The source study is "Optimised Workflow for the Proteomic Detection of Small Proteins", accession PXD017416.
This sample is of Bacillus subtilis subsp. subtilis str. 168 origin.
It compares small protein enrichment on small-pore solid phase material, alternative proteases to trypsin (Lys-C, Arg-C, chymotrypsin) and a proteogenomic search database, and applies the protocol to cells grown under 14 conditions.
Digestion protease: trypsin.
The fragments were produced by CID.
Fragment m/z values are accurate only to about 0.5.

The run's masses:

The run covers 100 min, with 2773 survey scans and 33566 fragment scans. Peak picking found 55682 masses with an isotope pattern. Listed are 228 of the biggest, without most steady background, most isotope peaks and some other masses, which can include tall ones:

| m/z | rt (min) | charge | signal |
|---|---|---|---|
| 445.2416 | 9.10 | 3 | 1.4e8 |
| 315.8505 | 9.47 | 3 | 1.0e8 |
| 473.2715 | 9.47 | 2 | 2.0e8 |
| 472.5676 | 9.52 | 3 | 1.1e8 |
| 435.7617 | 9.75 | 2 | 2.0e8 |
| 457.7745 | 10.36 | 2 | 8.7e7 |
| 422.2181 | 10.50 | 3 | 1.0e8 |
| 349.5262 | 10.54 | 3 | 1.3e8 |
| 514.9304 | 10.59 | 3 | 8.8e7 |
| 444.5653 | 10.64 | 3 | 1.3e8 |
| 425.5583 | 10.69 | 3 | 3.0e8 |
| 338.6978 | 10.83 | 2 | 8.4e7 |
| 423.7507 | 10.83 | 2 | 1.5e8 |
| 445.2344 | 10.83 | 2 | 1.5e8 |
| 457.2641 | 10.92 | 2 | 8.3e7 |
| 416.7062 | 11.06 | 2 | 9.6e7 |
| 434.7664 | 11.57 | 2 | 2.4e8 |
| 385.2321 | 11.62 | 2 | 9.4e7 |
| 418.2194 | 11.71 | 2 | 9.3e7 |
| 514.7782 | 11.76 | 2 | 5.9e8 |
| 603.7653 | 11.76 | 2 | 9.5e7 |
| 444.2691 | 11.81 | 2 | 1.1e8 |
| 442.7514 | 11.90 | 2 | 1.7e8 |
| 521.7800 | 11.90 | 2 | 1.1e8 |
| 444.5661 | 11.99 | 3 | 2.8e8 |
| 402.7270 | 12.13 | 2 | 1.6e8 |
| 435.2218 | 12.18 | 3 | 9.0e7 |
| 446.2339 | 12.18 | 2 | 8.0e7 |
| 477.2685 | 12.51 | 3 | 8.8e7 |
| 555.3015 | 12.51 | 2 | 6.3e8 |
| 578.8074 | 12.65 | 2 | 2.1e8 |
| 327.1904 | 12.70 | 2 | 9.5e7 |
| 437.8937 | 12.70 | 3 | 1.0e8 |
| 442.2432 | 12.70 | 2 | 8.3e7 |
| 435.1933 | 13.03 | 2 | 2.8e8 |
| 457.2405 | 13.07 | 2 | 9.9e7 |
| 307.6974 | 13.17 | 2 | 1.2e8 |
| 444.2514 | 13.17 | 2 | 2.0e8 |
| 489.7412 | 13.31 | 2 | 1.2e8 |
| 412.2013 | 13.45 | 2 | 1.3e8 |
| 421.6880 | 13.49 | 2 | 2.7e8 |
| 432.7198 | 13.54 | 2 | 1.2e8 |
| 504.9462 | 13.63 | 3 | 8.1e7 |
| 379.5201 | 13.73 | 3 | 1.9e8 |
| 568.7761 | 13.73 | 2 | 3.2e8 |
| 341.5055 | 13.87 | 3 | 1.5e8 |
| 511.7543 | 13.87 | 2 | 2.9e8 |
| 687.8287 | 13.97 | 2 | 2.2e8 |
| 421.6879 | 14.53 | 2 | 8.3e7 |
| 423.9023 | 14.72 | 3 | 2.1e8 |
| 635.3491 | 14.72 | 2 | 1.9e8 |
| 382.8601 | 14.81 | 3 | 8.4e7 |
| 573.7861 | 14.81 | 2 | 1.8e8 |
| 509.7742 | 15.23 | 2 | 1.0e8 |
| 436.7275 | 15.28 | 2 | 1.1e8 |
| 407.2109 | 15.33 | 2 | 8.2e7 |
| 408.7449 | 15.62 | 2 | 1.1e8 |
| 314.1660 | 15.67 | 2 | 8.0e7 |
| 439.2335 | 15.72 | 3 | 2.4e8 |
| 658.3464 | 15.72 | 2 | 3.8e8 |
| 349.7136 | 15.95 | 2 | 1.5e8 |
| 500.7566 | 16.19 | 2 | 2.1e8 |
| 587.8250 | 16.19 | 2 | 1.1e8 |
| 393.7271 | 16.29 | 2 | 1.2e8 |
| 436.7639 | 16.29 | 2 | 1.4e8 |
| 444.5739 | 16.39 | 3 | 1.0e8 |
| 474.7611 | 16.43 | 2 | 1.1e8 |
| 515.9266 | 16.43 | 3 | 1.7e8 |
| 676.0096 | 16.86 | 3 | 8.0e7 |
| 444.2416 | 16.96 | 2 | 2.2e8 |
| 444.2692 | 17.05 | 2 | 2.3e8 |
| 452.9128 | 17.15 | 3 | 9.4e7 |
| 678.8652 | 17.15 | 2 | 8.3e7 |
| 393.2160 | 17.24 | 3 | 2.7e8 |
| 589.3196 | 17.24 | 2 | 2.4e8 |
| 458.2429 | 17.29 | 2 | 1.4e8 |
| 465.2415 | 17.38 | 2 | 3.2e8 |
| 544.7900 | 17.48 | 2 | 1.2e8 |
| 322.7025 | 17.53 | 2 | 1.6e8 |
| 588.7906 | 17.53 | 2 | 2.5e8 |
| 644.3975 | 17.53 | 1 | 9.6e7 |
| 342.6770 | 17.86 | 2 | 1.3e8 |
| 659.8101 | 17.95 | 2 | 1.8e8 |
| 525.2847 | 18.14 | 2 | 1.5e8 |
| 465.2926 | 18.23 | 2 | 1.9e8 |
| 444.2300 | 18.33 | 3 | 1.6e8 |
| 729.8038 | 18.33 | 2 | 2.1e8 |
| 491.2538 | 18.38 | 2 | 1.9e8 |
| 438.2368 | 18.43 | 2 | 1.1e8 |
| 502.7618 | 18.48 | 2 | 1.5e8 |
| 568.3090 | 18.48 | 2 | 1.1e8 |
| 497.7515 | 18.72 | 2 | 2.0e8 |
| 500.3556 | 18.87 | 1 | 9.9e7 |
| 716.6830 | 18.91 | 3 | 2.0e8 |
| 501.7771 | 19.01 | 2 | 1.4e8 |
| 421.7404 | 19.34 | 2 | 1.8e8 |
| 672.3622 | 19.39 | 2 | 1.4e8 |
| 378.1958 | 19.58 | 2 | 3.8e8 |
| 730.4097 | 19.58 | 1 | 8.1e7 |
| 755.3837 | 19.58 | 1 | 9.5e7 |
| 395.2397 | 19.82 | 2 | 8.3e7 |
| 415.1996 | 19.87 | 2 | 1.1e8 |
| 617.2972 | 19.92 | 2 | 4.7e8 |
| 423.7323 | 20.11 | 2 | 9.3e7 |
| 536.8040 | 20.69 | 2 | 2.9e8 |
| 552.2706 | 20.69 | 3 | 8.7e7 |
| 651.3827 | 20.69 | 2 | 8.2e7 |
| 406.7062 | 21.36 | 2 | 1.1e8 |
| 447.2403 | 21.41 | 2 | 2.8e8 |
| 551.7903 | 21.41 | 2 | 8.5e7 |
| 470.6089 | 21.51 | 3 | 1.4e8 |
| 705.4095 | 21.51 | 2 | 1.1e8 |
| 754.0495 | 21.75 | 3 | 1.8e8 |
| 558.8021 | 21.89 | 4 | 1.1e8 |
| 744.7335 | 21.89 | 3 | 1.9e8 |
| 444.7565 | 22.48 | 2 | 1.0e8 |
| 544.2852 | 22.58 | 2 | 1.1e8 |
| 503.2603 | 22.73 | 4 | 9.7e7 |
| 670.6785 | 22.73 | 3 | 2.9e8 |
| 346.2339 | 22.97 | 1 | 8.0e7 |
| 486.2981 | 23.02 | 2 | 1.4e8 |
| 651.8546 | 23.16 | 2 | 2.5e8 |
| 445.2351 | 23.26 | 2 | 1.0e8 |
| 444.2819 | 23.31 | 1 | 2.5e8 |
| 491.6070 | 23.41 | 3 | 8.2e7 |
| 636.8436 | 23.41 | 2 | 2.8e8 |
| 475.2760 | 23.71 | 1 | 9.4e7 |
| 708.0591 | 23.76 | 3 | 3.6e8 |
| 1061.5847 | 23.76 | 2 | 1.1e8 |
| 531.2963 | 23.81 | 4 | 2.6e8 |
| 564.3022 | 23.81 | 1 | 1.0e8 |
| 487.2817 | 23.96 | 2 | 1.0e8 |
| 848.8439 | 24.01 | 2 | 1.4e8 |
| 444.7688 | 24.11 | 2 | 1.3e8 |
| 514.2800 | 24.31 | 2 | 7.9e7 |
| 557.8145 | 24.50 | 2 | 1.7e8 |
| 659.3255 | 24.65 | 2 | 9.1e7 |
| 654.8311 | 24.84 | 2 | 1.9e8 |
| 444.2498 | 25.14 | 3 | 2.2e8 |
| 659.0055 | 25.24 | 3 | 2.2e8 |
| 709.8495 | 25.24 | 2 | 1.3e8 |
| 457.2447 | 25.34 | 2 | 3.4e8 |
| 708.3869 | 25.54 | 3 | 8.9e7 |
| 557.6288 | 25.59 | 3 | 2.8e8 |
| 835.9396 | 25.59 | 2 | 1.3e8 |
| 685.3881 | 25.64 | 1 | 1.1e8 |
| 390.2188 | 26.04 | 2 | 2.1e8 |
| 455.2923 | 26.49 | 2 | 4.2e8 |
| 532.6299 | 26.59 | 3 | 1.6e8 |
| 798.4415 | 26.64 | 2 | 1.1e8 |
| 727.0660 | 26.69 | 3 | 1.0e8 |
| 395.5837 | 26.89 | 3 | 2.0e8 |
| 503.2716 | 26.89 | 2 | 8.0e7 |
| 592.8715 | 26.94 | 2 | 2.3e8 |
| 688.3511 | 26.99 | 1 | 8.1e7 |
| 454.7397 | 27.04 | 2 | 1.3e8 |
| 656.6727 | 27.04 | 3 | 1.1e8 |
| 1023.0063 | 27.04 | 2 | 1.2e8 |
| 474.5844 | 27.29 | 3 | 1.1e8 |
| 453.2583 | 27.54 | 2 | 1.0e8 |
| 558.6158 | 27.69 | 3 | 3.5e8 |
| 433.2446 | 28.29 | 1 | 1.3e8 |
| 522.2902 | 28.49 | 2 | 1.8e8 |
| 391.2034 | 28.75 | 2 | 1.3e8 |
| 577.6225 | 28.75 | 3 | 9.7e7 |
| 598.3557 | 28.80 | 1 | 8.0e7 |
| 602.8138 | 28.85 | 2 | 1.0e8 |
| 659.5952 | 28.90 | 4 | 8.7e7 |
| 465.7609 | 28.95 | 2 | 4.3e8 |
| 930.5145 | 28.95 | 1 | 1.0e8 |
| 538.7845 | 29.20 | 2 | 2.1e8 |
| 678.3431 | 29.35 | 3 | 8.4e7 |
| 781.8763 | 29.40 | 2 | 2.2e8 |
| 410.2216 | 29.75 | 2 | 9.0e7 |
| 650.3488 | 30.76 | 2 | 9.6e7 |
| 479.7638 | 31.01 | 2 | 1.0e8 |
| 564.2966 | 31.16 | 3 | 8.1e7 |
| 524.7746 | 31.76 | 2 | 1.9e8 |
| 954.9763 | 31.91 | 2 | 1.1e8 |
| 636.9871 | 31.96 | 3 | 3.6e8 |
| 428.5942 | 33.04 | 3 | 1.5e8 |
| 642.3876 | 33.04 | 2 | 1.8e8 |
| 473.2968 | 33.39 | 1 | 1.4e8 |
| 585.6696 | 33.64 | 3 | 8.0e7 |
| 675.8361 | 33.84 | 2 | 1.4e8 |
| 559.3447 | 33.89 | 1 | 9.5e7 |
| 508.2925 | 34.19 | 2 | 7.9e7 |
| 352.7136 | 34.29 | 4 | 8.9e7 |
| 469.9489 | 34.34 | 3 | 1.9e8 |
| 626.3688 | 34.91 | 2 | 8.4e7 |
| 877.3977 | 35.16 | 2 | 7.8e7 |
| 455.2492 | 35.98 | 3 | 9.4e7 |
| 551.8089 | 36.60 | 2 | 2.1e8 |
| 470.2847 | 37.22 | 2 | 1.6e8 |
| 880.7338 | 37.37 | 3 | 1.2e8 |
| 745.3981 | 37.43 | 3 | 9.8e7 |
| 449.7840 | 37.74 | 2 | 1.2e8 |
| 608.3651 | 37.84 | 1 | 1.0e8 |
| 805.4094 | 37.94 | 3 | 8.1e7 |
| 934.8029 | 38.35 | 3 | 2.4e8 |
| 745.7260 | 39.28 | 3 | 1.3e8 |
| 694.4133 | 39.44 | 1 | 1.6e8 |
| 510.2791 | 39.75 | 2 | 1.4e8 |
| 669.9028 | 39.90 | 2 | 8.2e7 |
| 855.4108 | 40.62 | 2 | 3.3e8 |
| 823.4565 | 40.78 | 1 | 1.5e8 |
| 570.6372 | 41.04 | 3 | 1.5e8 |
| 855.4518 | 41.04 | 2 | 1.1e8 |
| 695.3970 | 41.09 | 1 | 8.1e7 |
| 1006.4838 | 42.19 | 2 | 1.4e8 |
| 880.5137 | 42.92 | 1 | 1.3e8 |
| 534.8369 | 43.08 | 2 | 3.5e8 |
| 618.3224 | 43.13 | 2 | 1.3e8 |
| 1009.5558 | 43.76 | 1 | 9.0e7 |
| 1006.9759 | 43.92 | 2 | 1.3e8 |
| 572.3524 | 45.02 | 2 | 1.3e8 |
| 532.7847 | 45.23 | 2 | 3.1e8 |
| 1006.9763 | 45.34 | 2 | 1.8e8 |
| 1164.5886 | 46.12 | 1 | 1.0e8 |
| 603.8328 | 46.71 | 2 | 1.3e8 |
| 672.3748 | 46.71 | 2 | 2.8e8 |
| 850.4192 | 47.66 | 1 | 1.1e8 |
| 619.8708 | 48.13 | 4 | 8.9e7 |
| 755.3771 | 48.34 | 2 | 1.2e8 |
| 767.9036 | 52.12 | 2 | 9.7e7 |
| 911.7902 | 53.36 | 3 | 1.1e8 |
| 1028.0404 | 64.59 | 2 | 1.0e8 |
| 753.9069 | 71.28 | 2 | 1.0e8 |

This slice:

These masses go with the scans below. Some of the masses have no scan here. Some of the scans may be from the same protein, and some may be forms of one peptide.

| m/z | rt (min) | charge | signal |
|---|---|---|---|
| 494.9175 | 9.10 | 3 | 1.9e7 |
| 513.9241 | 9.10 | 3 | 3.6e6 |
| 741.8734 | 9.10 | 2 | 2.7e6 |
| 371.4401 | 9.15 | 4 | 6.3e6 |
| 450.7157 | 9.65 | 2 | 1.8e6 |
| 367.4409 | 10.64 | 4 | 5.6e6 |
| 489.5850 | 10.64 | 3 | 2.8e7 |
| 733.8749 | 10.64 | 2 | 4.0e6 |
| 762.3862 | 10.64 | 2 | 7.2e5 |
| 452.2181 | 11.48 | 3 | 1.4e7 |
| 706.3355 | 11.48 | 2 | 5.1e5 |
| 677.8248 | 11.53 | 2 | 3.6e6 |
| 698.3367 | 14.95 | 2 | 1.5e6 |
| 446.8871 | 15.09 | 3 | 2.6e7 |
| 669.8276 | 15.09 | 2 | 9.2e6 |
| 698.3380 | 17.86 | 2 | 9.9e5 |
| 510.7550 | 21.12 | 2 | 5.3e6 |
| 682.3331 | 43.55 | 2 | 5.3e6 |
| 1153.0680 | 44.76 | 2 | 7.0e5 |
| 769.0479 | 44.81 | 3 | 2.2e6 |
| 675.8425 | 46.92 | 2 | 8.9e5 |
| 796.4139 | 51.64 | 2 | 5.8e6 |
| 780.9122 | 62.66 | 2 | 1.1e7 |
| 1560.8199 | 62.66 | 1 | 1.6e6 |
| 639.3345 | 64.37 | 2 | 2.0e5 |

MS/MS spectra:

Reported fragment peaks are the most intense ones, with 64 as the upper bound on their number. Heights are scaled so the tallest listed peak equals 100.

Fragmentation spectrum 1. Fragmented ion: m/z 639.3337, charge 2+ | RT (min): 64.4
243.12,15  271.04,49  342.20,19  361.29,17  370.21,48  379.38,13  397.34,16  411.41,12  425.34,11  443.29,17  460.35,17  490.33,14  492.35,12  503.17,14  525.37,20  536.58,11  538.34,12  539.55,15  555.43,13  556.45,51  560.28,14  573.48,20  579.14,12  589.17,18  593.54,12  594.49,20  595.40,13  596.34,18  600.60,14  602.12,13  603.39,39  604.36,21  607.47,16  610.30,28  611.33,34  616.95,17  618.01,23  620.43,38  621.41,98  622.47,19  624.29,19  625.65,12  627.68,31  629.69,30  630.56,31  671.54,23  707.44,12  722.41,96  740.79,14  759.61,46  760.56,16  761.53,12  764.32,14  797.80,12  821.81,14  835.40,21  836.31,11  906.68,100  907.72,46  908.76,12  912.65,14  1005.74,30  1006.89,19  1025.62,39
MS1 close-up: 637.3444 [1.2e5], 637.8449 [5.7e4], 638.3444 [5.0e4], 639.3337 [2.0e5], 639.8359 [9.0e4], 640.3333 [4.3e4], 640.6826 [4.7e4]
Matches: {"ALEEIDAGLLSF": 0.98}
Protein: DNA-directed RNA polymerase subunit omega (rpoZ, O35011)
Peak annotations: b4-H2O (425.34), b4 (443.29), b5-H2O (538.34), b5 (556.45), y6 (607.47), prec-H2O^2 (630.56), b6 (671.54), y7 (722.41), y8 (835.40), y8 13C (836.31), b9 (912.65), b10 (1025.62)

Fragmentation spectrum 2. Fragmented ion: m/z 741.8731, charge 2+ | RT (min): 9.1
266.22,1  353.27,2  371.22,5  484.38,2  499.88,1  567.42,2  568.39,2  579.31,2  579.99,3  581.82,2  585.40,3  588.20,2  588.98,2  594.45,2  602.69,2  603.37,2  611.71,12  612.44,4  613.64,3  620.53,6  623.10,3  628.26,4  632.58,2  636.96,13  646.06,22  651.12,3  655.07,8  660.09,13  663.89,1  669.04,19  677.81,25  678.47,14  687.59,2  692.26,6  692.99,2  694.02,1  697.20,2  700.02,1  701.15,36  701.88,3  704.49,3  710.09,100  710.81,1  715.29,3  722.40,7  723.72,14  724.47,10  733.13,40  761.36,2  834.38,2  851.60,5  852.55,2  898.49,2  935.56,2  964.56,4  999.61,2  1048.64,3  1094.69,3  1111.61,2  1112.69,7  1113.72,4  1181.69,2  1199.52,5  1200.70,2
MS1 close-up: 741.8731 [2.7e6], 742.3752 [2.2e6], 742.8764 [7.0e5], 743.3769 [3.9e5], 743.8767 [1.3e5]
Matches: {"KDQM[Oxidation]IEHTISHK": 0.99}
Protein: DNA-directed RNA polymerase subunit omega (rpoZ, O35011)
Peak annotations: y3 (371.22), y4 (484.38), y5 (585.40), y10^2 (620.53), b11^2 or y11-H2O^2 (669.04), y11^2 (677.81), y6-H2O (704.49), y6 (722.40), prec-H2O^2 (733.13), b6 (761.36), y7-NH3 (834.38), y7 (851.60), y7 13C (852.55), y8 (964.56), b9 (1112.69), b9 13C (1113.72), b10-H2O (1181.69), b10 (1199.52), b10 13C (1200.70)

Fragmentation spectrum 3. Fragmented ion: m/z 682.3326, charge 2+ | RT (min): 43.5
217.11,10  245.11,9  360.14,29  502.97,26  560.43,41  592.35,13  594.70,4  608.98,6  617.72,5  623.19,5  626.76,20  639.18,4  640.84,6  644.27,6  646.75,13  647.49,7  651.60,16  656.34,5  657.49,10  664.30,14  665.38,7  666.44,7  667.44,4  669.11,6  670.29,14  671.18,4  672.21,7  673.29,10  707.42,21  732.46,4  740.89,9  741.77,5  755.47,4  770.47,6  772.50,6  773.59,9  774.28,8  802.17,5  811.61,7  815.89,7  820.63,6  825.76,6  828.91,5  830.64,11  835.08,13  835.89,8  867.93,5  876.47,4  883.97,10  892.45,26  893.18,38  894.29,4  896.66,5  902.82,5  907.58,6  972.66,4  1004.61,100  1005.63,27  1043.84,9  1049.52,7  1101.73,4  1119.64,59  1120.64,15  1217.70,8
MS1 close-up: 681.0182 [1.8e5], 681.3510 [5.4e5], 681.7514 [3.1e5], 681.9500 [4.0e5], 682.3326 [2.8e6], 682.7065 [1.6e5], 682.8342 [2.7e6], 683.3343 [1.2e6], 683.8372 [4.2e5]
Matches: {"MLDPSIDSLMNK": 0.99}
Protein: DNA-directed RNA polymerase subunit omega (rpoZ, O35011)
Peak annotations: a2 (217.11), b2 (245.11), b3 (360.14), y9^2 (502.97), y10^2 (560.43), y5 (592.35), b6 (657.49), prec-H2O^2 (673.29), y6 (707.42), b7 (772.50), y7 (820.63), y8 (907.58), b9 (972.66), y9 (1004.61), y9 13C (1005.63), y10-H2O (1101.73), y10 (1119.64), y10 13C (1120.64), b11 (1217.70)

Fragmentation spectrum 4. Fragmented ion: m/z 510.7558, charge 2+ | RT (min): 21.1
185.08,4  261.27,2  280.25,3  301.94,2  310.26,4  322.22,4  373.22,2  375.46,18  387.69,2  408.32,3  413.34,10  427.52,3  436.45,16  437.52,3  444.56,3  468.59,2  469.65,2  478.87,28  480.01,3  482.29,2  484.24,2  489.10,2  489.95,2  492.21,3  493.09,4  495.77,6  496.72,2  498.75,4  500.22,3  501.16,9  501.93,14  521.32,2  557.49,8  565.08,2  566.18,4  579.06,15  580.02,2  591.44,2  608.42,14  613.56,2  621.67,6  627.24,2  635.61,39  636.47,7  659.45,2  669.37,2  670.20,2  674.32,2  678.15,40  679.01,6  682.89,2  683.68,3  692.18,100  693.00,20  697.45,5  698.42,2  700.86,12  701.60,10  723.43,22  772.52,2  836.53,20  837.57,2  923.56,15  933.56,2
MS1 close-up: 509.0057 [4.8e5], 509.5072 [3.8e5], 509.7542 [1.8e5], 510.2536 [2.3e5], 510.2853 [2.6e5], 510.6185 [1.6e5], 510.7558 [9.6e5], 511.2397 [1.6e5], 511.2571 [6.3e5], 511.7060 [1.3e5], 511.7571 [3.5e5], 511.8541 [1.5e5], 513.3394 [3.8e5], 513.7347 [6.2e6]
Matches: {"PSIDSLM[Oxidation]NK": 0.99}
Protein: DNA-directed RNA polymerase subunit omega (rpoZ, O35011)
Peak annotations: b2 (185.08), y2 (261.27), b3-H2O (280.25), y3 (408.32), b4 (413.34), b5-H2O (482.29), b5 (500.22), prec-H2O^2 (501.93), y4 (521.32), y5 (608.42), b6 (613.56), y6 (723.43), y7 (836.53), y7 13C (837.57), y8 (923.56)

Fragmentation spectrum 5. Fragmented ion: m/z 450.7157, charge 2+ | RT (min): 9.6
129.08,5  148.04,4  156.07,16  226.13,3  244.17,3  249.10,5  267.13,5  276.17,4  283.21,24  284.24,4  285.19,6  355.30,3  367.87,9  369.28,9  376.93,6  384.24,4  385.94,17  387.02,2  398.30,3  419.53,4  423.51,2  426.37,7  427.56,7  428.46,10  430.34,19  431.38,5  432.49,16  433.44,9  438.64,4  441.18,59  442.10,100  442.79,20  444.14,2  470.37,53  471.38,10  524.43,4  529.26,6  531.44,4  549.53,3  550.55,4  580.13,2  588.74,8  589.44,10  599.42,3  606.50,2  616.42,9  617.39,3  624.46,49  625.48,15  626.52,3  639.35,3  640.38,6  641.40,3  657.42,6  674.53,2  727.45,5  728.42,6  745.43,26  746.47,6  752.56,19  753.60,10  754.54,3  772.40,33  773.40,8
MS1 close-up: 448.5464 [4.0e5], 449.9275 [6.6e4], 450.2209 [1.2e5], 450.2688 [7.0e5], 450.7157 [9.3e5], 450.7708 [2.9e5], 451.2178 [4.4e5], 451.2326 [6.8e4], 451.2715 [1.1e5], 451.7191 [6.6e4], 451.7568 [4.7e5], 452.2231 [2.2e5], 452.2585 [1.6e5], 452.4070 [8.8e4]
Matches: {"KDQMIEH": 0.99}
Protein: DNA-directed RNA polymerase subunit omega (rpoZ, O35011)
Peak annotations: y1 (156.07), b2-H2O (226.13), b2 (244.17), y2-H2O (267.13), y2 (285.19), b3-NH3 (355.30), y3 (398.30), prec-H2O^2 (442.10), y4 (529.26), b5-NH3 (599.42), b5 (616.42), b5 13C (617.39), y5-H2O (639.35), y5-NH3 (640.38), y5-NH3 13C (641.40), y5 (657.42), b6-H2O (727.45), b6-NH3 (728.42), b6 (745.43), b6 13C (746.47), y6 (772.40), y6 13C (773.40)

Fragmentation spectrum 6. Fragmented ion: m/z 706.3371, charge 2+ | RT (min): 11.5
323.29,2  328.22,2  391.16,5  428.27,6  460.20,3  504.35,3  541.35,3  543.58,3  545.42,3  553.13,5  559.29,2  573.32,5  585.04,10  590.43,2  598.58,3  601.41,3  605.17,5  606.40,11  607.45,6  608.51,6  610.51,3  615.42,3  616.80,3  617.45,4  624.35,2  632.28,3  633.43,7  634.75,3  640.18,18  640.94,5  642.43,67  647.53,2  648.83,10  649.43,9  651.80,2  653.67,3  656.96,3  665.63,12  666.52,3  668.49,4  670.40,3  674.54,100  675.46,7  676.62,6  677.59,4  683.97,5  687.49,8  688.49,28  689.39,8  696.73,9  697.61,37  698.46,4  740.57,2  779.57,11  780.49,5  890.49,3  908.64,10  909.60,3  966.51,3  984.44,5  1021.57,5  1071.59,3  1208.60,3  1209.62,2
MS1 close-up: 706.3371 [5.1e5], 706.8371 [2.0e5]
Matches: no reliable match

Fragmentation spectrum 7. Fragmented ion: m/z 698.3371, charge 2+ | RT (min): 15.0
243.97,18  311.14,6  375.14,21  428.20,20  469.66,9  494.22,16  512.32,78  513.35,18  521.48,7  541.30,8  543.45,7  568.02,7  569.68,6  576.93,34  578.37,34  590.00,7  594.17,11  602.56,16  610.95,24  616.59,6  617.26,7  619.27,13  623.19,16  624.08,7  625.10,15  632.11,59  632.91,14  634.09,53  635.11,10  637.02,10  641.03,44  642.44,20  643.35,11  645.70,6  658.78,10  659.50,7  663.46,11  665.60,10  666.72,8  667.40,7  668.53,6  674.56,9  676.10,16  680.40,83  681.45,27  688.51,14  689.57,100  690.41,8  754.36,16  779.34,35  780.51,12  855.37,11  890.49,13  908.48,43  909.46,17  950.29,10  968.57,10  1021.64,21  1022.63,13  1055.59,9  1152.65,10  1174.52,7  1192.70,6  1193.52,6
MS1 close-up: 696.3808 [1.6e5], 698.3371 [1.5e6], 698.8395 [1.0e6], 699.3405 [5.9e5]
Matches: {"DQMIEHTISH[Carbamidomethyl]K": 0.70}
Protein: DNA-directed RNA polymerase subunit omega (rpoZ, O35011), if the peptide is right
Peak annotations: b2 (243.97), b3 (375.14), y3 (428.20), y4 (541.30), y9^2 (576.93), b5 (617.26), y10^2 (641.03), y5 (642.44), prec-H2O^2 (689.57), b6 (754.36), y6 (779.34), y6 13C (780.51), b7 (855.37), y7-H2O (890.49), y7 (908.48), y7 13C (909.46), b8 (968.57), y8 (1021.64), y8 13C (1022.63), b9 (1055.59), y9 (1152.65)

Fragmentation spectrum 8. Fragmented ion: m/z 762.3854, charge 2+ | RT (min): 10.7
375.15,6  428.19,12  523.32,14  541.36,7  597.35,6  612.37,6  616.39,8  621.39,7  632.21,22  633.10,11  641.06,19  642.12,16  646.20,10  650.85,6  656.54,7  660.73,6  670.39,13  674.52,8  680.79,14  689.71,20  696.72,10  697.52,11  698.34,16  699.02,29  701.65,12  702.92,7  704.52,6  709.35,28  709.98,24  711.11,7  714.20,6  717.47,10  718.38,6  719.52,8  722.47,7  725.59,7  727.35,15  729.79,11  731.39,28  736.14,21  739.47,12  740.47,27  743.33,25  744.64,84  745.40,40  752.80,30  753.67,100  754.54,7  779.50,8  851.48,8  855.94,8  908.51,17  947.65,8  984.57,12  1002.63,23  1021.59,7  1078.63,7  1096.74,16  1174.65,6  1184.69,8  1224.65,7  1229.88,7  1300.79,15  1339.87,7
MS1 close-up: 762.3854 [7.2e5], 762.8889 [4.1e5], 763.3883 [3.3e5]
Relative to scan 5, this peptide measures about 623.34 Da heavier. Shared peaks include that scan's b5. Shifted by that mass: scan 5's y1 to 779.50 (y6 here), y2 to 908.51 (y7 here), y3 to 1021.59 (y8 here).
Matches: {"KDQMIEHTISH[Carbamidomethyl]K": 0.70}
Protein: DNA-directed RNA polymerase subunit omega (rpoZ, O35011), if the peptide is right
Peak annotations: y3 (428.19), y4-H2O (523.32), y4 (541.36), b5 (616.39), y10^2 (641.06), y11^2 (698.34), b6-H2O (727.35), prec-H2O^2 (753.67), y6 (779.50), y7 (908.51), y8 (1021.59), b9-H2O (1078.63), b9 (1096.74)

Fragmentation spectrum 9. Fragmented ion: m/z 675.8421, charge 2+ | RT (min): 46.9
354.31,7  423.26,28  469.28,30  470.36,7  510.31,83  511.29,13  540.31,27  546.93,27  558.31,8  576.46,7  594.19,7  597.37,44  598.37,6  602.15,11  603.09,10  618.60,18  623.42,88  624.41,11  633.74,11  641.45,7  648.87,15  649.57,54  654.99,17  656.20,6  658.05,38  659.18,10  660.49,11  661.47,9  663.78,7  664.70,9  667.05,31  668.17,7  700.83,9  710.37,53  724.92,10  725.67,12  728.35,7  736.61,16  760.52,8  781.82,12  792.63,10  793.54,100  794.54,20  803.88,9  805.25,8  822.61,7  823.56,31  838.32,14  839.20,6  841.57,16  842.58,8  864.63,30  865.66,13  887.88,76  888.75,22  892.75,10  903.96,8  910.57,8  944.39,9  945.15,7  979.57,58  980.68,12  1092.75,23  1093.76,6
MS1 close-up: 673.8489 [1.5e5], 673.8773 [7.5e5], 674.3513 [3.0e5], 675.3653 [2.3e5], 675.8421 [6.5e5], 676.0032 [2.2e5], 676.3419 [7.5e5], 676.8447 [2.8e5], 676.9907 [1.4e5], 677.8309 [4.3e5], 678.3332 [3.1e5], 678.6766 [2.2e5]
Matches: {"EEIDAGLLSFEK": 0.99}
Protein: DNA-directed RNA polymerase subunit omega (rpoZ, O35011)
Peak annotations: b3-H2O (354.31), y3 (423.26), b4-H2O (469.28), b4-H2O 13C (470.36), y4 (510.31), y4 13C (511.29), b5-H2O (540.31), y10^2 (546.93), b5 (558.31), b6-H2O (597.37), b6-H2O 13C (598.37), y5 (623.42), y5 13C (624.41), prec-H2O^2 (667.05), b7-H2O (710.37), b7 (728.35), y6 (736.61), y7 (793.54), y7 13C (794.54), b8-H2O (823.56), b8 (841.57), b8 13C (842.58), y8 (864.63), y8 13C (865.66), b9-H2O (910.57), y9 (979.57), y9 13C (980.68), y10 (1092.75), y10 13C (1093.76)

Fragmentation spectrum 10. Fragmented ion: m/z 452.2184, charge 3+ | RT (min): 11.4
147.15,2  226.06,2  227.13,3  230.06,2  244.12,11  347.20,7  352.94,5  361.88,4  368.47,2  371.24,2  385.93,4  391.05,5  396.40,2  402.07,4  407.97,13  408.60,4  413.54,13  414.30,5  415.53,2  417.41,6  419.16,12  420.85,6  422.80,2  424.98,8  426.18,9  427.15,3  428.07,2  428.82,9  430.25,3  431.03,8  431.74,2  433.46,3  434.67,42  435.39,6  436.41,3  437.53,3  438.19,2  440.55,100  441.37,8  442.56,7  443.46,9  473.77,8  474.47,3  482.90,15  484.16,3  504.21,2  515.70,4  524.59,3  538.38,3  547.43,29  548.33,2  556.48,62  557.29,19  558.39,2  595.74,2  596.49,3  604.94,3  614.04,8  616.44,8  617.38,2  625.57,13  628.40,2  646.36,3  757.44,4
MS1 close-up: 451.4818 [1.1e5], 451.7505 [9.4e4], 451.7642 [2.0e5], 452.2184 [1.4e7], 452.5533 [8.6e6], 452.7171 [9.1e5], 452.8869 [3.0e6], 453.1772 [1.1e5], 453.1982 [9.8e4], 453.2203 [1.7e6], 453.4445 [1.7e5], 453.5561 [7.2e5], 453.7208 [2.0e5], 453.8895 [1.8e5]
Matches: {"DQM[Oxidation]IEHTISHK": 0.99}
Protein: DNA-directed RNA polymerase subunit omega (rpoZ, O35011)
Peak annotations: y1 (147.15), b2-H2O (226.06), b2 (244.12), y6^2 (361.88), y3 (371.24), b3 (391.05), y7^2 (426.18), y8^2 (482.90), b4 (504.21), y9-H2O^2 (547.43), y9^2 (556.48)

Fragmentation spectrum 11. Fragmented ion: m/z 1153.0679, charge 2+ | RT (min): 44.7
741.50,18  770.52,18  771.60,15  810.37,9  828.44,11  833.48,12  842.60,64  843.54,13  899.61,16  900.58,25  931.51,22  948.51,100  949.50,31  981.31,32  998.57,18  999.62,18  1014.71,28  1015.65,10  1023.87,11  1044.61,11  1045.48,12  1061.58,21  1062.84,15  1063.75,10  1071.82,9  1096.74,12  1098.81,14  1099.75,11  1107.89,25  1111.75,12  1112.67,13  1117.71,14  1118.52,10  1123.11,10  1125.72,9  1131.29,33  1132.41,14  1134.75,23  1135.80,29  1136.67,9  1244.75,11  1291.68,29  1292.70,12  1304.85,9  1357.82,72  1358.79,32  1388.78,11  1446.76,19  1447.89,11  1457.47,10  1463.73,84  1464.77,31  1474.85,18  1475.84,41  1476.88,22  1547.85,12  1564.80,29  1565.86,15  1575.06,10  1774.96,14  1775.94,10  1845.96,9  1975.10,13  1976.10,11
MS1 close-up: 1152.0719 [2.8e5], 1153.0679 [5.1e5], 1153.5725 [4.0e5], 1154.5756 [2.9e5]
Matches: {"NTENRAFDLTEGDTPIAEALK": 0.99}
Protein: Uncharacterized sugar epimerase YhfK (yhfK, O07609)
Peak annotations: y7 (741.50), b7 (833.48), y8 (842.60), y8 13C (843.54), b8-NH3 (931.51), b8 (948.51), b8 13C (949.50), y18^2 (981.31), y10 (1014.71), y10 13C (1015.65), b9-NH3 (1044.61), b9 (1061.58), y12 (1244.75), b11 (1291.68), b11 13C (1292.70), y13 (1357.82), y13 13C (1358.79), b13-NH3 (1446.76), b13-NH3 13C (1447.89), b13 (1463.73), b13 13C (1464.77), b14 (1564.80), b14 13C (1565.86), b16 (1774.96), b16 13C (1775.94), b17 (1845.96), b18 (1975.10), b18 13C (1976.10)

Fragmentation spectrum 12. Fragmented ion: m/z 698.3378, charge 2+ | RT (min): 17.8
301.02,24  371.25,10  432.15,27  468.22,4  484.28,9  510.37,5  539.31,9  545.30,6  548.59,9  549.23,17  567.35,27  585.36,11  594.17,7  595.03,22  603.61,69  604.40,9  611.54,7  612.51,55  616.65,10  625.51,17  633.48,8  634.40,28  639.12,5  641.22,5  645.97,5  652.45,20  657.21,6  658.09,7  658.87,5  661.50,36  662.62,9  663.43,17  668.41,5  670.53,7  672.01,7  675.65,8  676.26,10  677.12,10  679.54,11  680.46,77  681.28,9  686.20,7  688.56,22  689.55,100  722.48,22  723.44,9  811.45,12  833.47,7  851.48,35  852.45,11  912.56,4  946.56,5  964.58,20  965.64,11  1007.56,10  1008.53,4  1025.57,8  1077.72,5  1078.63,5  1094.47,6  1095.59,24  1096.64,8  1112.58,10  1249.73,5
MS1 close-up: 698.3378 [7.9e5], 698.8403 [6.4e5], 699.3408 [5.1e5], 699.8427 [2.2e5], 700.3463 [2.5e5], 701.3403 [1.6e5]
Matches: {"D[Carbamidomethyl]QMIEHTISHK": 0.40, "[Carbamidomethyl]-DQMIEHTISHK": 0.30}
Protein: DNA-directed RNA polymerase subunit omega (rpoZ, O35011), if the peptide is right
Peak annotations (best match): b2 (301.02), y3 (371.25), b3 (432.15), y4 (484.28), b4 (545.30), y9^2 (548.59), y5-H2O (567.35), y5 (585.36), y10-H2O^2 (603.61), y10^2 (612.51), b10^2 (625.51), b5-NH3 (657.21), prec-H2O^2 (689.55), y6 (722.48), y6 13C (723.44), b6 (811.45), y7-H2O (833.47), y7 (851.48), y7 13C (852.45), b7 (912.56), y8-H2O (946.56), y8 (964.58), y8 13C (965.64), b8-H2O (1007.56), b8 (1025.57), y9-H2O (1077.72), b9-H2O (1094.47), y9 (1095.59), y9 13C (1096.64), b9 (1112.58), b10 (1249.73)

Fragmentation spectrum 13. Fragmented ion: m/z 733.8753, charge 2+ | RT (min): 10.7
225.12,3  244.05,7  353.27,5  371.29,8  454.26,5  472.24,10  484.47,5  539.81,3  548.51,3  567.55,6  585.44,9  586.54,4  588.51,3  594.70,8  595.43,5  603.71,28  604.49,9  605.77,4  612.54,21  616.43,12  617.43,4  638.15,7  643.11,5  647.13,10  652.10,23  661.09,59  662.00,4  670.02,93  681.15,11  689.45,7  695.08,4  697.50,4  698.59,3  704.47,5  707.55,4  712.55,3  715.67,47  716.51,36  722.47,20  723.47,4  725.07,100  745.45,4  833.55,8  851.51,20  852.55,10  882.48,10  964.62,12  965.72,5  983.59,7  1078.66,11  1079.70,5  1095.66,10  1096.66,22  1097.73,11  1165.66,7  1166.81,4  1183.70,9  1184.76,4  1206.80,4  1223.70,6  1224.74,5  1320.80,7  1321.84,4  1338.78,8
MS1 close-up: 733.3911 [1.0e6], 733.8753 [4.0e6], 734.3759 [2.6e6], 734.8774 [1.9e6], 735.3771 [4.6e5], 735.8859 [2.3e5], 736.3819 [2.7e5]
Relative to scan 2, the neutral mass is about 16.00 Da lighter. Recurring here: that scan's y3, y4, y5, y6, y7 and y8. Moved by the same mass, divided by the ion's charge: that scan's b6 to 745.45, b9 to 1096.66, b10 to 1183.70, y10^2 to 612.54, y11^2 to 670.02.
Matches: {"KDQMIEHTISHK": 0.99}
Protein: DNA-directed RNA polymerase subunit omega (rpoZ, O35011)
Peak annotations: y3-H2O (353.27), y3 (371.29), y4 (484.47), y9^2 (548.51), y5 (585.44), y5 13C (586.54), a5 (588.51), y10^2 (612.54), b5 (616.43), b5 13C (617.43), b11^2 or y11-H2O^2 (661.09), y11^2 (670.02), y6-H2O (704.47), y6 (722.47), y6 13C (723.47), prec-H2O^2 (725.07), b6 (745.45), y7-H2O (833.55), y7 (851.51), y7 13C (852.55), b7 (882.48), y8 (964.62), y8 13C (965.72), b8 (983.59), b9-H2O or y9-NH3 (1078.66), y9 (1095.66), b9 (1096.66), b9 13C (1097.73), b10-H2O (1165.66), b10-H2O 13C (1166.81), b10 (1183.70), b10 13C (1184.76), y10 (1223.70), y10 13C (1224.74), y11 (1338.78)

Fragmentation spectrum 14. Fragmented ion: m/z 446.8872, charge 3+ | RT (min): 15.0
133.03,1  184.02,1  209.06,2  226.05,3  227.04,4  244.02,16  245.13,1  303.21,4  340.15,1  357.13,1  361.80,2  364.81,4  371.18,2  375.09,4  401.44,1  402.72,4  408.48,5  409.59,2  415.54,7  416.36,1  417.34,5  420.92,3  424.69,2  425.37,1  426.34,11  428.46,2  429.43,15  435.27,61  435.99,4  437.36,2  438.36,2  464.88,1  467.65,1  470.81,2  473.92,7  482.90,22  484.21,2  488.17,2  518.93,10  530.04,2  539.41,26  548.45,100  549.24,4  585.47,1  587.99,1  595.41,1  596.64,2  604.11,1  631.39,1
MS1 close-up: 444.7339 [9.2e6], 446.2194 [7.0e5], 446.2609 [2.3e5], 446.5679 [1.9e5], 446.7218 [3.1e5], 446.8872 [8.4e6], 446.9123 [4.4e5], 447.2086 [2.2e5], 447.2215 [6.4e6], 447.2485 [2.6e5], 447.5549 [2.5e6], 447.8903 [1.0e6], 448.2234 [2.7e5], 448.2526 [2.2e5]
Relative to scan 10, this peptide measures about 15.99 Da lighter. Shared peaks include that scan's b2, y6^2, y7^2 and y8^2. Shifted by that mass, divided by the ion's charge: scan 10's b3 to 375.09, y9^2 to 548.45.
Matches: {"DQMIEHTISHK": 0.99}
Protein: DNA-directed RNA polymerase subunit omega (rpoZ, O35011)
Peak annotations: b2-H2O (226.05), b2-NH3 (227.04), b2 (244.02), y6^2 (361.80), b3 (375.09), y7^2 (426.34), b7^2 (428.46), y8^2 (482.90), y9-H2O^2 (539.41), y9^2 (548.45)

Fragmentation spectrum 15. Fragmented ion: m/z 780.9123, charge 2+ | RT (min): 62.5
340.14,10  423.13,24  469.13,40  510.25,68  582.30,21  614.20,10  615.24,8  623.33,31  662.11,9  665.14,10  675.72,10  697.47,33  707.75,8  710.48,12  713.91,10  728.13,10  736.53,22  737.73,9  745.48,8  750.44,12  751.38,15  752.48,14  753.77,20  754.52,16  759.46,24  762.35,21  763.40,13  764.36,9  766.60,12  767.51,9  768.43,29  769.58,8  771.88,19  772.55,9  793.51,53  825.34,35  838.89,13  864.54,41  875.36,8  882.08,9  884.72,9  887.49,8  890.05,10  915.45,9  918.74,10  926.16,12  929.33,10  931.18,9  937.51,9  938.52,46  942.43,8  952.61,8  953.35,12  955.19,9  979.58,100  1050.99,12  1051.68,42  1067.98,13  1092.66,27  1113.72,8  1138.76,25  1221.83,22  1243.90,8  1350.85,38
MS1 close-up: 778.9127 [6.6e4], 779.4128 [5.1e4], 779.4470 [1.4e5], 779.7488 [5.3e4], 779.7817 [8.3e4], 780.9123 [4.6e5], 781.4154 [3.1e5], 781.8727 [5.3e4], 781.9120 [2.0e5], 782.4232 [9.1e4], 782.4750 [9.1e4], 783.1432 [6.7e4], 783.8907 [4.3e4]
Against scan 9, the neutral mass is about 210.14 Da heavier. The peaks in common include scan 9's y3, y4, y5, y6, y7, y8, y9 and y10. Moved by the same mass: scan 9's b5 to 768.43 (b7 here), b7 to 938.52 (b9 here), b8 to 1051.68 (b10 here).
Matches: {"[Delta:H(2)C(2)]-ALEEIDAGLLSFEK": 0.85}
Protein: DNA-directed RNA polymerase subunit omega (rpoZ, O35011)
Peak annotations: b3 (340.14), y3 (423.13), b4 (469.13), y4 (510.25), b5 (582.30), y5 (623.33), b6 (697.47), y6 (736.53), y6 13C (737.73), b7-H2O (750.44), b7 (768.43), b7 13C (769.58), prec-H2O^2 (771.88), y7 (793.51), b8 (825.34), y8 (864.54), b9 (938.52), y9 (979.58), b10 (1051.68), y10 (1092.66), b11 (1138.76), y11 (1221.83), y12 (1350.85)

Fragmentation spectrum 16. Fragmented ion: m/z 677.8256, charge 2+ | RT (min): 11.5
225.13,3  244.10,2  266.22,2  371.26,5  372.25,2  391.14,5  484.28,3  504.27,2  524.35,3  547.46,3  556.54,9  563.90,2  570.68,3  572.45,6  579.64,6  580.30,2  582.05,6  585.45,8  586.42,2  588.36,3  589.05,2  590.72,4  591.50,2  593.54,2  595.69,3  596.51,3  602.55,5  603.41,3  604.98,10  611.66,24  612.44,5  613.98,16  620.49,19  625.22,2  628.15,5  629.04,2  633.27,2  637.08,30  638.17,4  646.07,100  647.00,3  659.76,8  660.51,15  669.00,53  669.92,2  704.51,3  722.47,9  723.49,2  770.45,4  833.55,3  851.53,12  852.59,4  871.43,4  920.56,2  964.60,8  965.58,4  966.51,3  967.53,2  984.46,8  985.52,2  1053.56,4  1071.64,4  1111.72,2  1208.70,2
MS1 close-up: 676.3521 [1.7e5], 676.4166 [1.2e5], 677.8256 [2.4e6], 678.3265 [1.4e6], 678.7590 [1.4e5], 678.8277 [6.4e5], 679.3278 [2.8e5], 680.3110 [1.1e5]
Same neutral mass as scan 10, at another charge and at about the same time. Recurring here: scan 10's b2, b3, b4, y3 and y9^2.
Matches: {"DQM[Oxidation]IEHTISHK": 0.99}
Protein: DNA-directed RNA polymerase subunit omega (rpoZ, O35011)
Peak annotations: b2 (244.10), y2-H2O (266.22), y3 (371.26), y3 13C (372.25), b3 (391.14), y4 (484.28), b4 (504.27), y9^2 (556.54), y5 (585.45), y5 13C (586.42), b10^2 (604.98), y10-H2O^2 (611.66), y10^2 (620.49), b5 (633.27), prec-H2O^2 (669.00), y6-H2O (704.51), y6 (722.47), y6 13C (723.49), b6 (770.45), y7-H2O (833.55), y7 (851.53), y7 13C (852.59), b7 (871.43), y8 (964.60), y8 13C (965.58), b8 (984.46), b8 13C (985.52), b9-H2O (1053.56), b9 (1071.64), y9 (1111.72), b10 (1208.70)

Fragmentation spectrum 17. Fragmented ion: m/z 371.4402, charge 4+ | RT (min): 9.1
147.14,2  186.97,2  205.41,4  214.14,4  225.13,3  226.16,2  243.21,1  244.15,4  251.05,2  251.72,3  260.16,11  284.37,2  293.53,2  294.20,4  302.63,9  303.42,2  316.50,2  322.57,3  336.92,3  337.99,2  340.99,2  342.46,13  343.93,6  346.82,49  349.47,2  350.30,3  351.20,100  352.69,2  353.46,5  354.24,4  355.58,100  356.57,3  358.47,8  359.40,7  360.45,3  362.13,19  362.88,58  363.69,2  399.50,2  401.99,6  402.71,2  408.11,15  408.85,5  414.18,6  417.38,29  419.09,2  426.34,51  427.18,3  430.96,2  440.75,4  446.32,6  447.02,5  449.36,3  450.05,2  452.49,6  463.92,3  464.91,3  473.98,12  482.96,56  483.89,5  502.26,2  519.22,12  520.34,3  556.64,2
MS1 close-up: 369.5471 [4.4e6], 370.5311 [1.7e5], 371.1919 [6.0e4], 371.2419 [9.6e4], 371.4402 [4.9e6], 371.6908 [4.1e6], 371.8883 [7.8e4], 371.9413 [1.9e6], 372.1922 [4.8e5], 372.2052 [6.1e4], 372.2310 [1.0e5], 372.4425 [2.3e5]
Relative to scan 10, this peptide measures about 128.10 Da heavier. The peaks in common include scan 10's y6^2, y7^2 and y8^2. Moved by the same mass: scan 10's b3 to 519.22 (b4 here).
Matches: {"KDQM[Oxidation]IEHTISHK": 0.99}
Protein: DNA-directed RNA polymerase subunit omega (rpoZ, O35011)
Peak annotations: b2 (244.15), b4^2 (260.16), y6^2 (362.13), y7-H2O^2 (417.38), y7^2 (426.34), y8-H2O^2 (473.98), y8^2 (482.96), b4 (519.22), b4 13C (520.34)

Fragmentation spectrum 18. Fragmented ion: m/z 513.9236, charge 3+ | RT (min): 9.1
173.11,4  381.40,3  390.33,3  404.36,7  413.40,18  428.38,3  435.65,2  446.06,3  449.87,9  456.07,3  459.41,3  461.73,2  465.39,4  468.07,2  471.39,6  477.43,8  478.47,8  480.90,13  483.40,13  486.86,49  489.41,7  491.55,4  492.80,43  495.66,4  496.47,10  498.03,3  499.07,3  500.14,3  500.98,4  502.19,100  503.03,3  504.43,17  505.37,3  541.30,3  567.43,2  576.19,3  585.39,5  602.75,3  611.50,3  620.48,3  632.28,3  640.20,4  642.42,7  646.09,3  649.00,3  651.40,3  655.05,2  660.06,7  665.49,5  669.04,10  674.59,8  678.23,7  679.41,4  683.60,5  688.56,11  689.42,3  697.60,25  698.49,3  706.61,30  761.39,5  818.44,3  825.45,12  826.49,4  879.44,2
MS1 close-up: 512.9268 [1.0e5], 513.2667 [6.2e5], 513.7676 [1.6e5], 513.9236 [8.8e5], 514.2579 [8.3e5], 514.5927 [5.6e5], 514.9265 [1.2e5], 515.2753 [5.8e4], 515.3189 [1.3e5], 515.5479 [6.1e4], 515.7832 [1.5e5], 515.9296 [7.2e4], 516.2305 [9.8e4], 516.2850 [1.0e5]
Matches: no peptide assigned

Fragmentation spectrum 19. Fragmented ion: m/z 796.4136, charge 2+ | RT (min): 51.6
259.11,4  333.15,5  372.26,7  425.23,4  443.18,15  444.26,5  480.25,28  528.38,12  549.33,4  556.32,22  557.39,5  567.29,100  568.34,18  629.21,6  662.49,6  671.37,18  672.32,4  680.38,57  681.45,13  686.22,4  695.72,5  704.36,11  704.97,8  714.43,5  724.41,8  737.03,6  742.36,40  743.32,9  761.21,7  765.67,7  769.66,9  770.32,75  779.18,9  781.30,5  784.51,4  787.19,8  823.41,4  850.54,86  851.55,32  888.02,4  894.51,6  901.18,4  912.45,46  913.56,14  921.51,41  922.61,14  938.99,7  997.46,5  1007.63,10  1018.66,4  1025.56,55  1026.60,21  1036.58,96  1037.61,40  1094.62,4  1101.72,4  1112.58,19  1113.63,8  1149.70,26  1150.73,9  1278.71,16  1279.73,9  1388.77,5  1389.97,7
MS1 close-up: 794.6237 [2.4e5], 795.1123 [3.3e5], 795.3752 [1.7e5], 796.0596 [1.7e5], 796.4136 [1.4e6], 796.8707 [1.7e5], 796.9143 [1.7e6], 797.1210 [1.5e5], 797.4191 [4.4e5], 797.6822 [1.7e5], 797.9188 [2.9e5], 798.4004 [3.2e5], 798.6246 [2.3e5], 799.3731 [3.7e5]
Against scan 1, this peptide measures about 314.16 Da heavier. The peaks in common include scan 1's b4, b5, b6, b9 and b10. Moved by the same mass: scan 1's y6 to 921.51 (y8 here), y7 to 1036.58 (y9 here), y8 to 1149.70 (y10 here).
Matches: {"ALEEIDAGLLSFE[Carbamidomethyl]K": 0.65, "ALEEIDAGLLSFEK[Carbamidomethyl]": 0.05}
Protein: DNA-directed RNA polymerase subunit omega (rpoZ, O35011), if the peptide is right
Peak annotations (best match): y2 (333.15), b4-H2O (425.23), b4 (443.18), b4 13C (444.26), y3 (480.25), a5 (528.38), y4-H2O (549.33), b5 (556.32), b5 13C (557.39), y4 (567.29), y4 13C (568.34), y5-H2O (662.49), b6 (671.37), b6 13C (672.32), y5 (680.38), y5 13C (681.45), y12^2 (704.36), a7 (714.43), b7-H2O (724.41), b7 (742.36), b7 13C (743.32), b8-H2O (781.30), y7 (850.54), y7 13C (851.55), b9-H2O (894.51), b9 (912.45), b9 13C (913.56), y8 (921.51), y8 13C (922.61), b10-H2O (1007.63), y9-H2O (1018.66), b10 (1025.56), b10 13C (1026.60), y9 (1036.58), y9 13C (1037.61), b11-H2O (1094.62), b11 (1112.58), b11 13C (1113.63), y10 (1149.70), y10 13C (1150.73), y11 (1278.71), y11 13C (1279.73)

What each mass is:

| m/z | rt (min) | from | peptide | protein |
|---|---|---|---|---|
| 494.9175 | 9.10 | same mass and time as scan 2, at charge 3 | KDQM[Oxidation]IEHTISHK | rpoZ |
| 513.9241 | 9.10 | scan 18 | unlabelled | - |
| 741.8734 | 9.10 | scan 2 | KDQM[Oxidation]IEHTISHK | rpoZ |
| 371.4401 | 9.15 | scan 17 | KDQM[Oxidation]IEHTISHK | rpoZ |
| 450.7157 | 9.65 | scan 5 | KDQMIEH | rpoZ |
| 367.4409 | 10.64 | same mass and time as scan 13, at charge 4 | KDQMIEHTISHK | rpoZ |
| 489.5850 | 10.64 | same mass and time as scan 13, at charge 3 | KDQMIEHTISHK | rpoZ |
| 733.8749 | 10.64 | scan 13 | KDQMIEHTISHK | rpoZ |
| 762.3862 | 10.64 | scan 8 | KDQMIEHTISH[Carbamidomethyl]K (uncertain) | rpoZ, if the peptide is right |
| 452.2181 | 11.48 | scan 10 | DQM[Oxidation]IEHTISHK | rpoZ |
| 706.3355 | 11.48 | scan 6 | unlabelled | - |
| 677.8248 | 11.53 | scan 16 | DQM[Oxidation]IEHTISHK | rpoZ |
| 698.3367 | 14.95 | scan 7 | DQMIEHTISH[Carbamidomethyl]K (uncertain) | rpoZ, if the peptide is right |
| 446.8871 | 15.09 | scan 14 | DQMIEHTISHK | rpoZ |
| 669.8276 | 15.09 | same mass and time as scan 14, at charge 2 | DQMIEHTISHK | rpoZ |
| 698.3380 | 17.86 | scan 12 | D[Carbamidomethyl]QMIEHTISHK (only a guess) | rpoZ, if the peptide is right |
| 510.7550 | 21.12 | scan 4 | PSIDSLM[Oxidation]NK | rpoZ |
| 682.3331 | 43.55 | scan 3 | MLDPSIDSLMNK | rpoZ |
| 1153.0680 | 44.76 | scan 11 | NTENRAFDLTEGDTPIAEALK | yhfK |
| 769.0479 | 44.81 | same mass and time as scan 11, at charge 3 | NTENRAFDLTEGDTPIAEALK | yhfK |
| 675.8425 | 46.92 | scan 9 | EEIDAGLLSFEK | rpoZ |
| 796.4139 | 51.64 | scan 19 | ALEEIDAGLLSFE[Carbamidomethyl]K (uncertain) | rpoZ, if the peptide is right |
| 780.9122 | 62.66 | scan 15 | [Delta:H(2)C(2)]-ALEEIDAGLLSFEK | rpoZ |
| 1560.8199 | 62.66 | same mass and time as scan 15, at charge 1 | [Delta:H(2)C(2)]-ALEEIDAGLLSFEK | rpoZ |
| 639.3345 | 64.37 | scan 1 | ALEEIDAGLLSF | rpoZ |

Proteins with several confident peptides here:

- Scans 1, 2, 3, 4, 5, 9, 10, 13, 14, 15, 16 and 17: 8 peptides of DNA-directed RNA polymerase subunit omega (rpoZ, O35011). These scans cover residues 1-12, 34-45 and 50-63 of its 67 residues. Scans 7, 8, 12 and 19 may belong here too.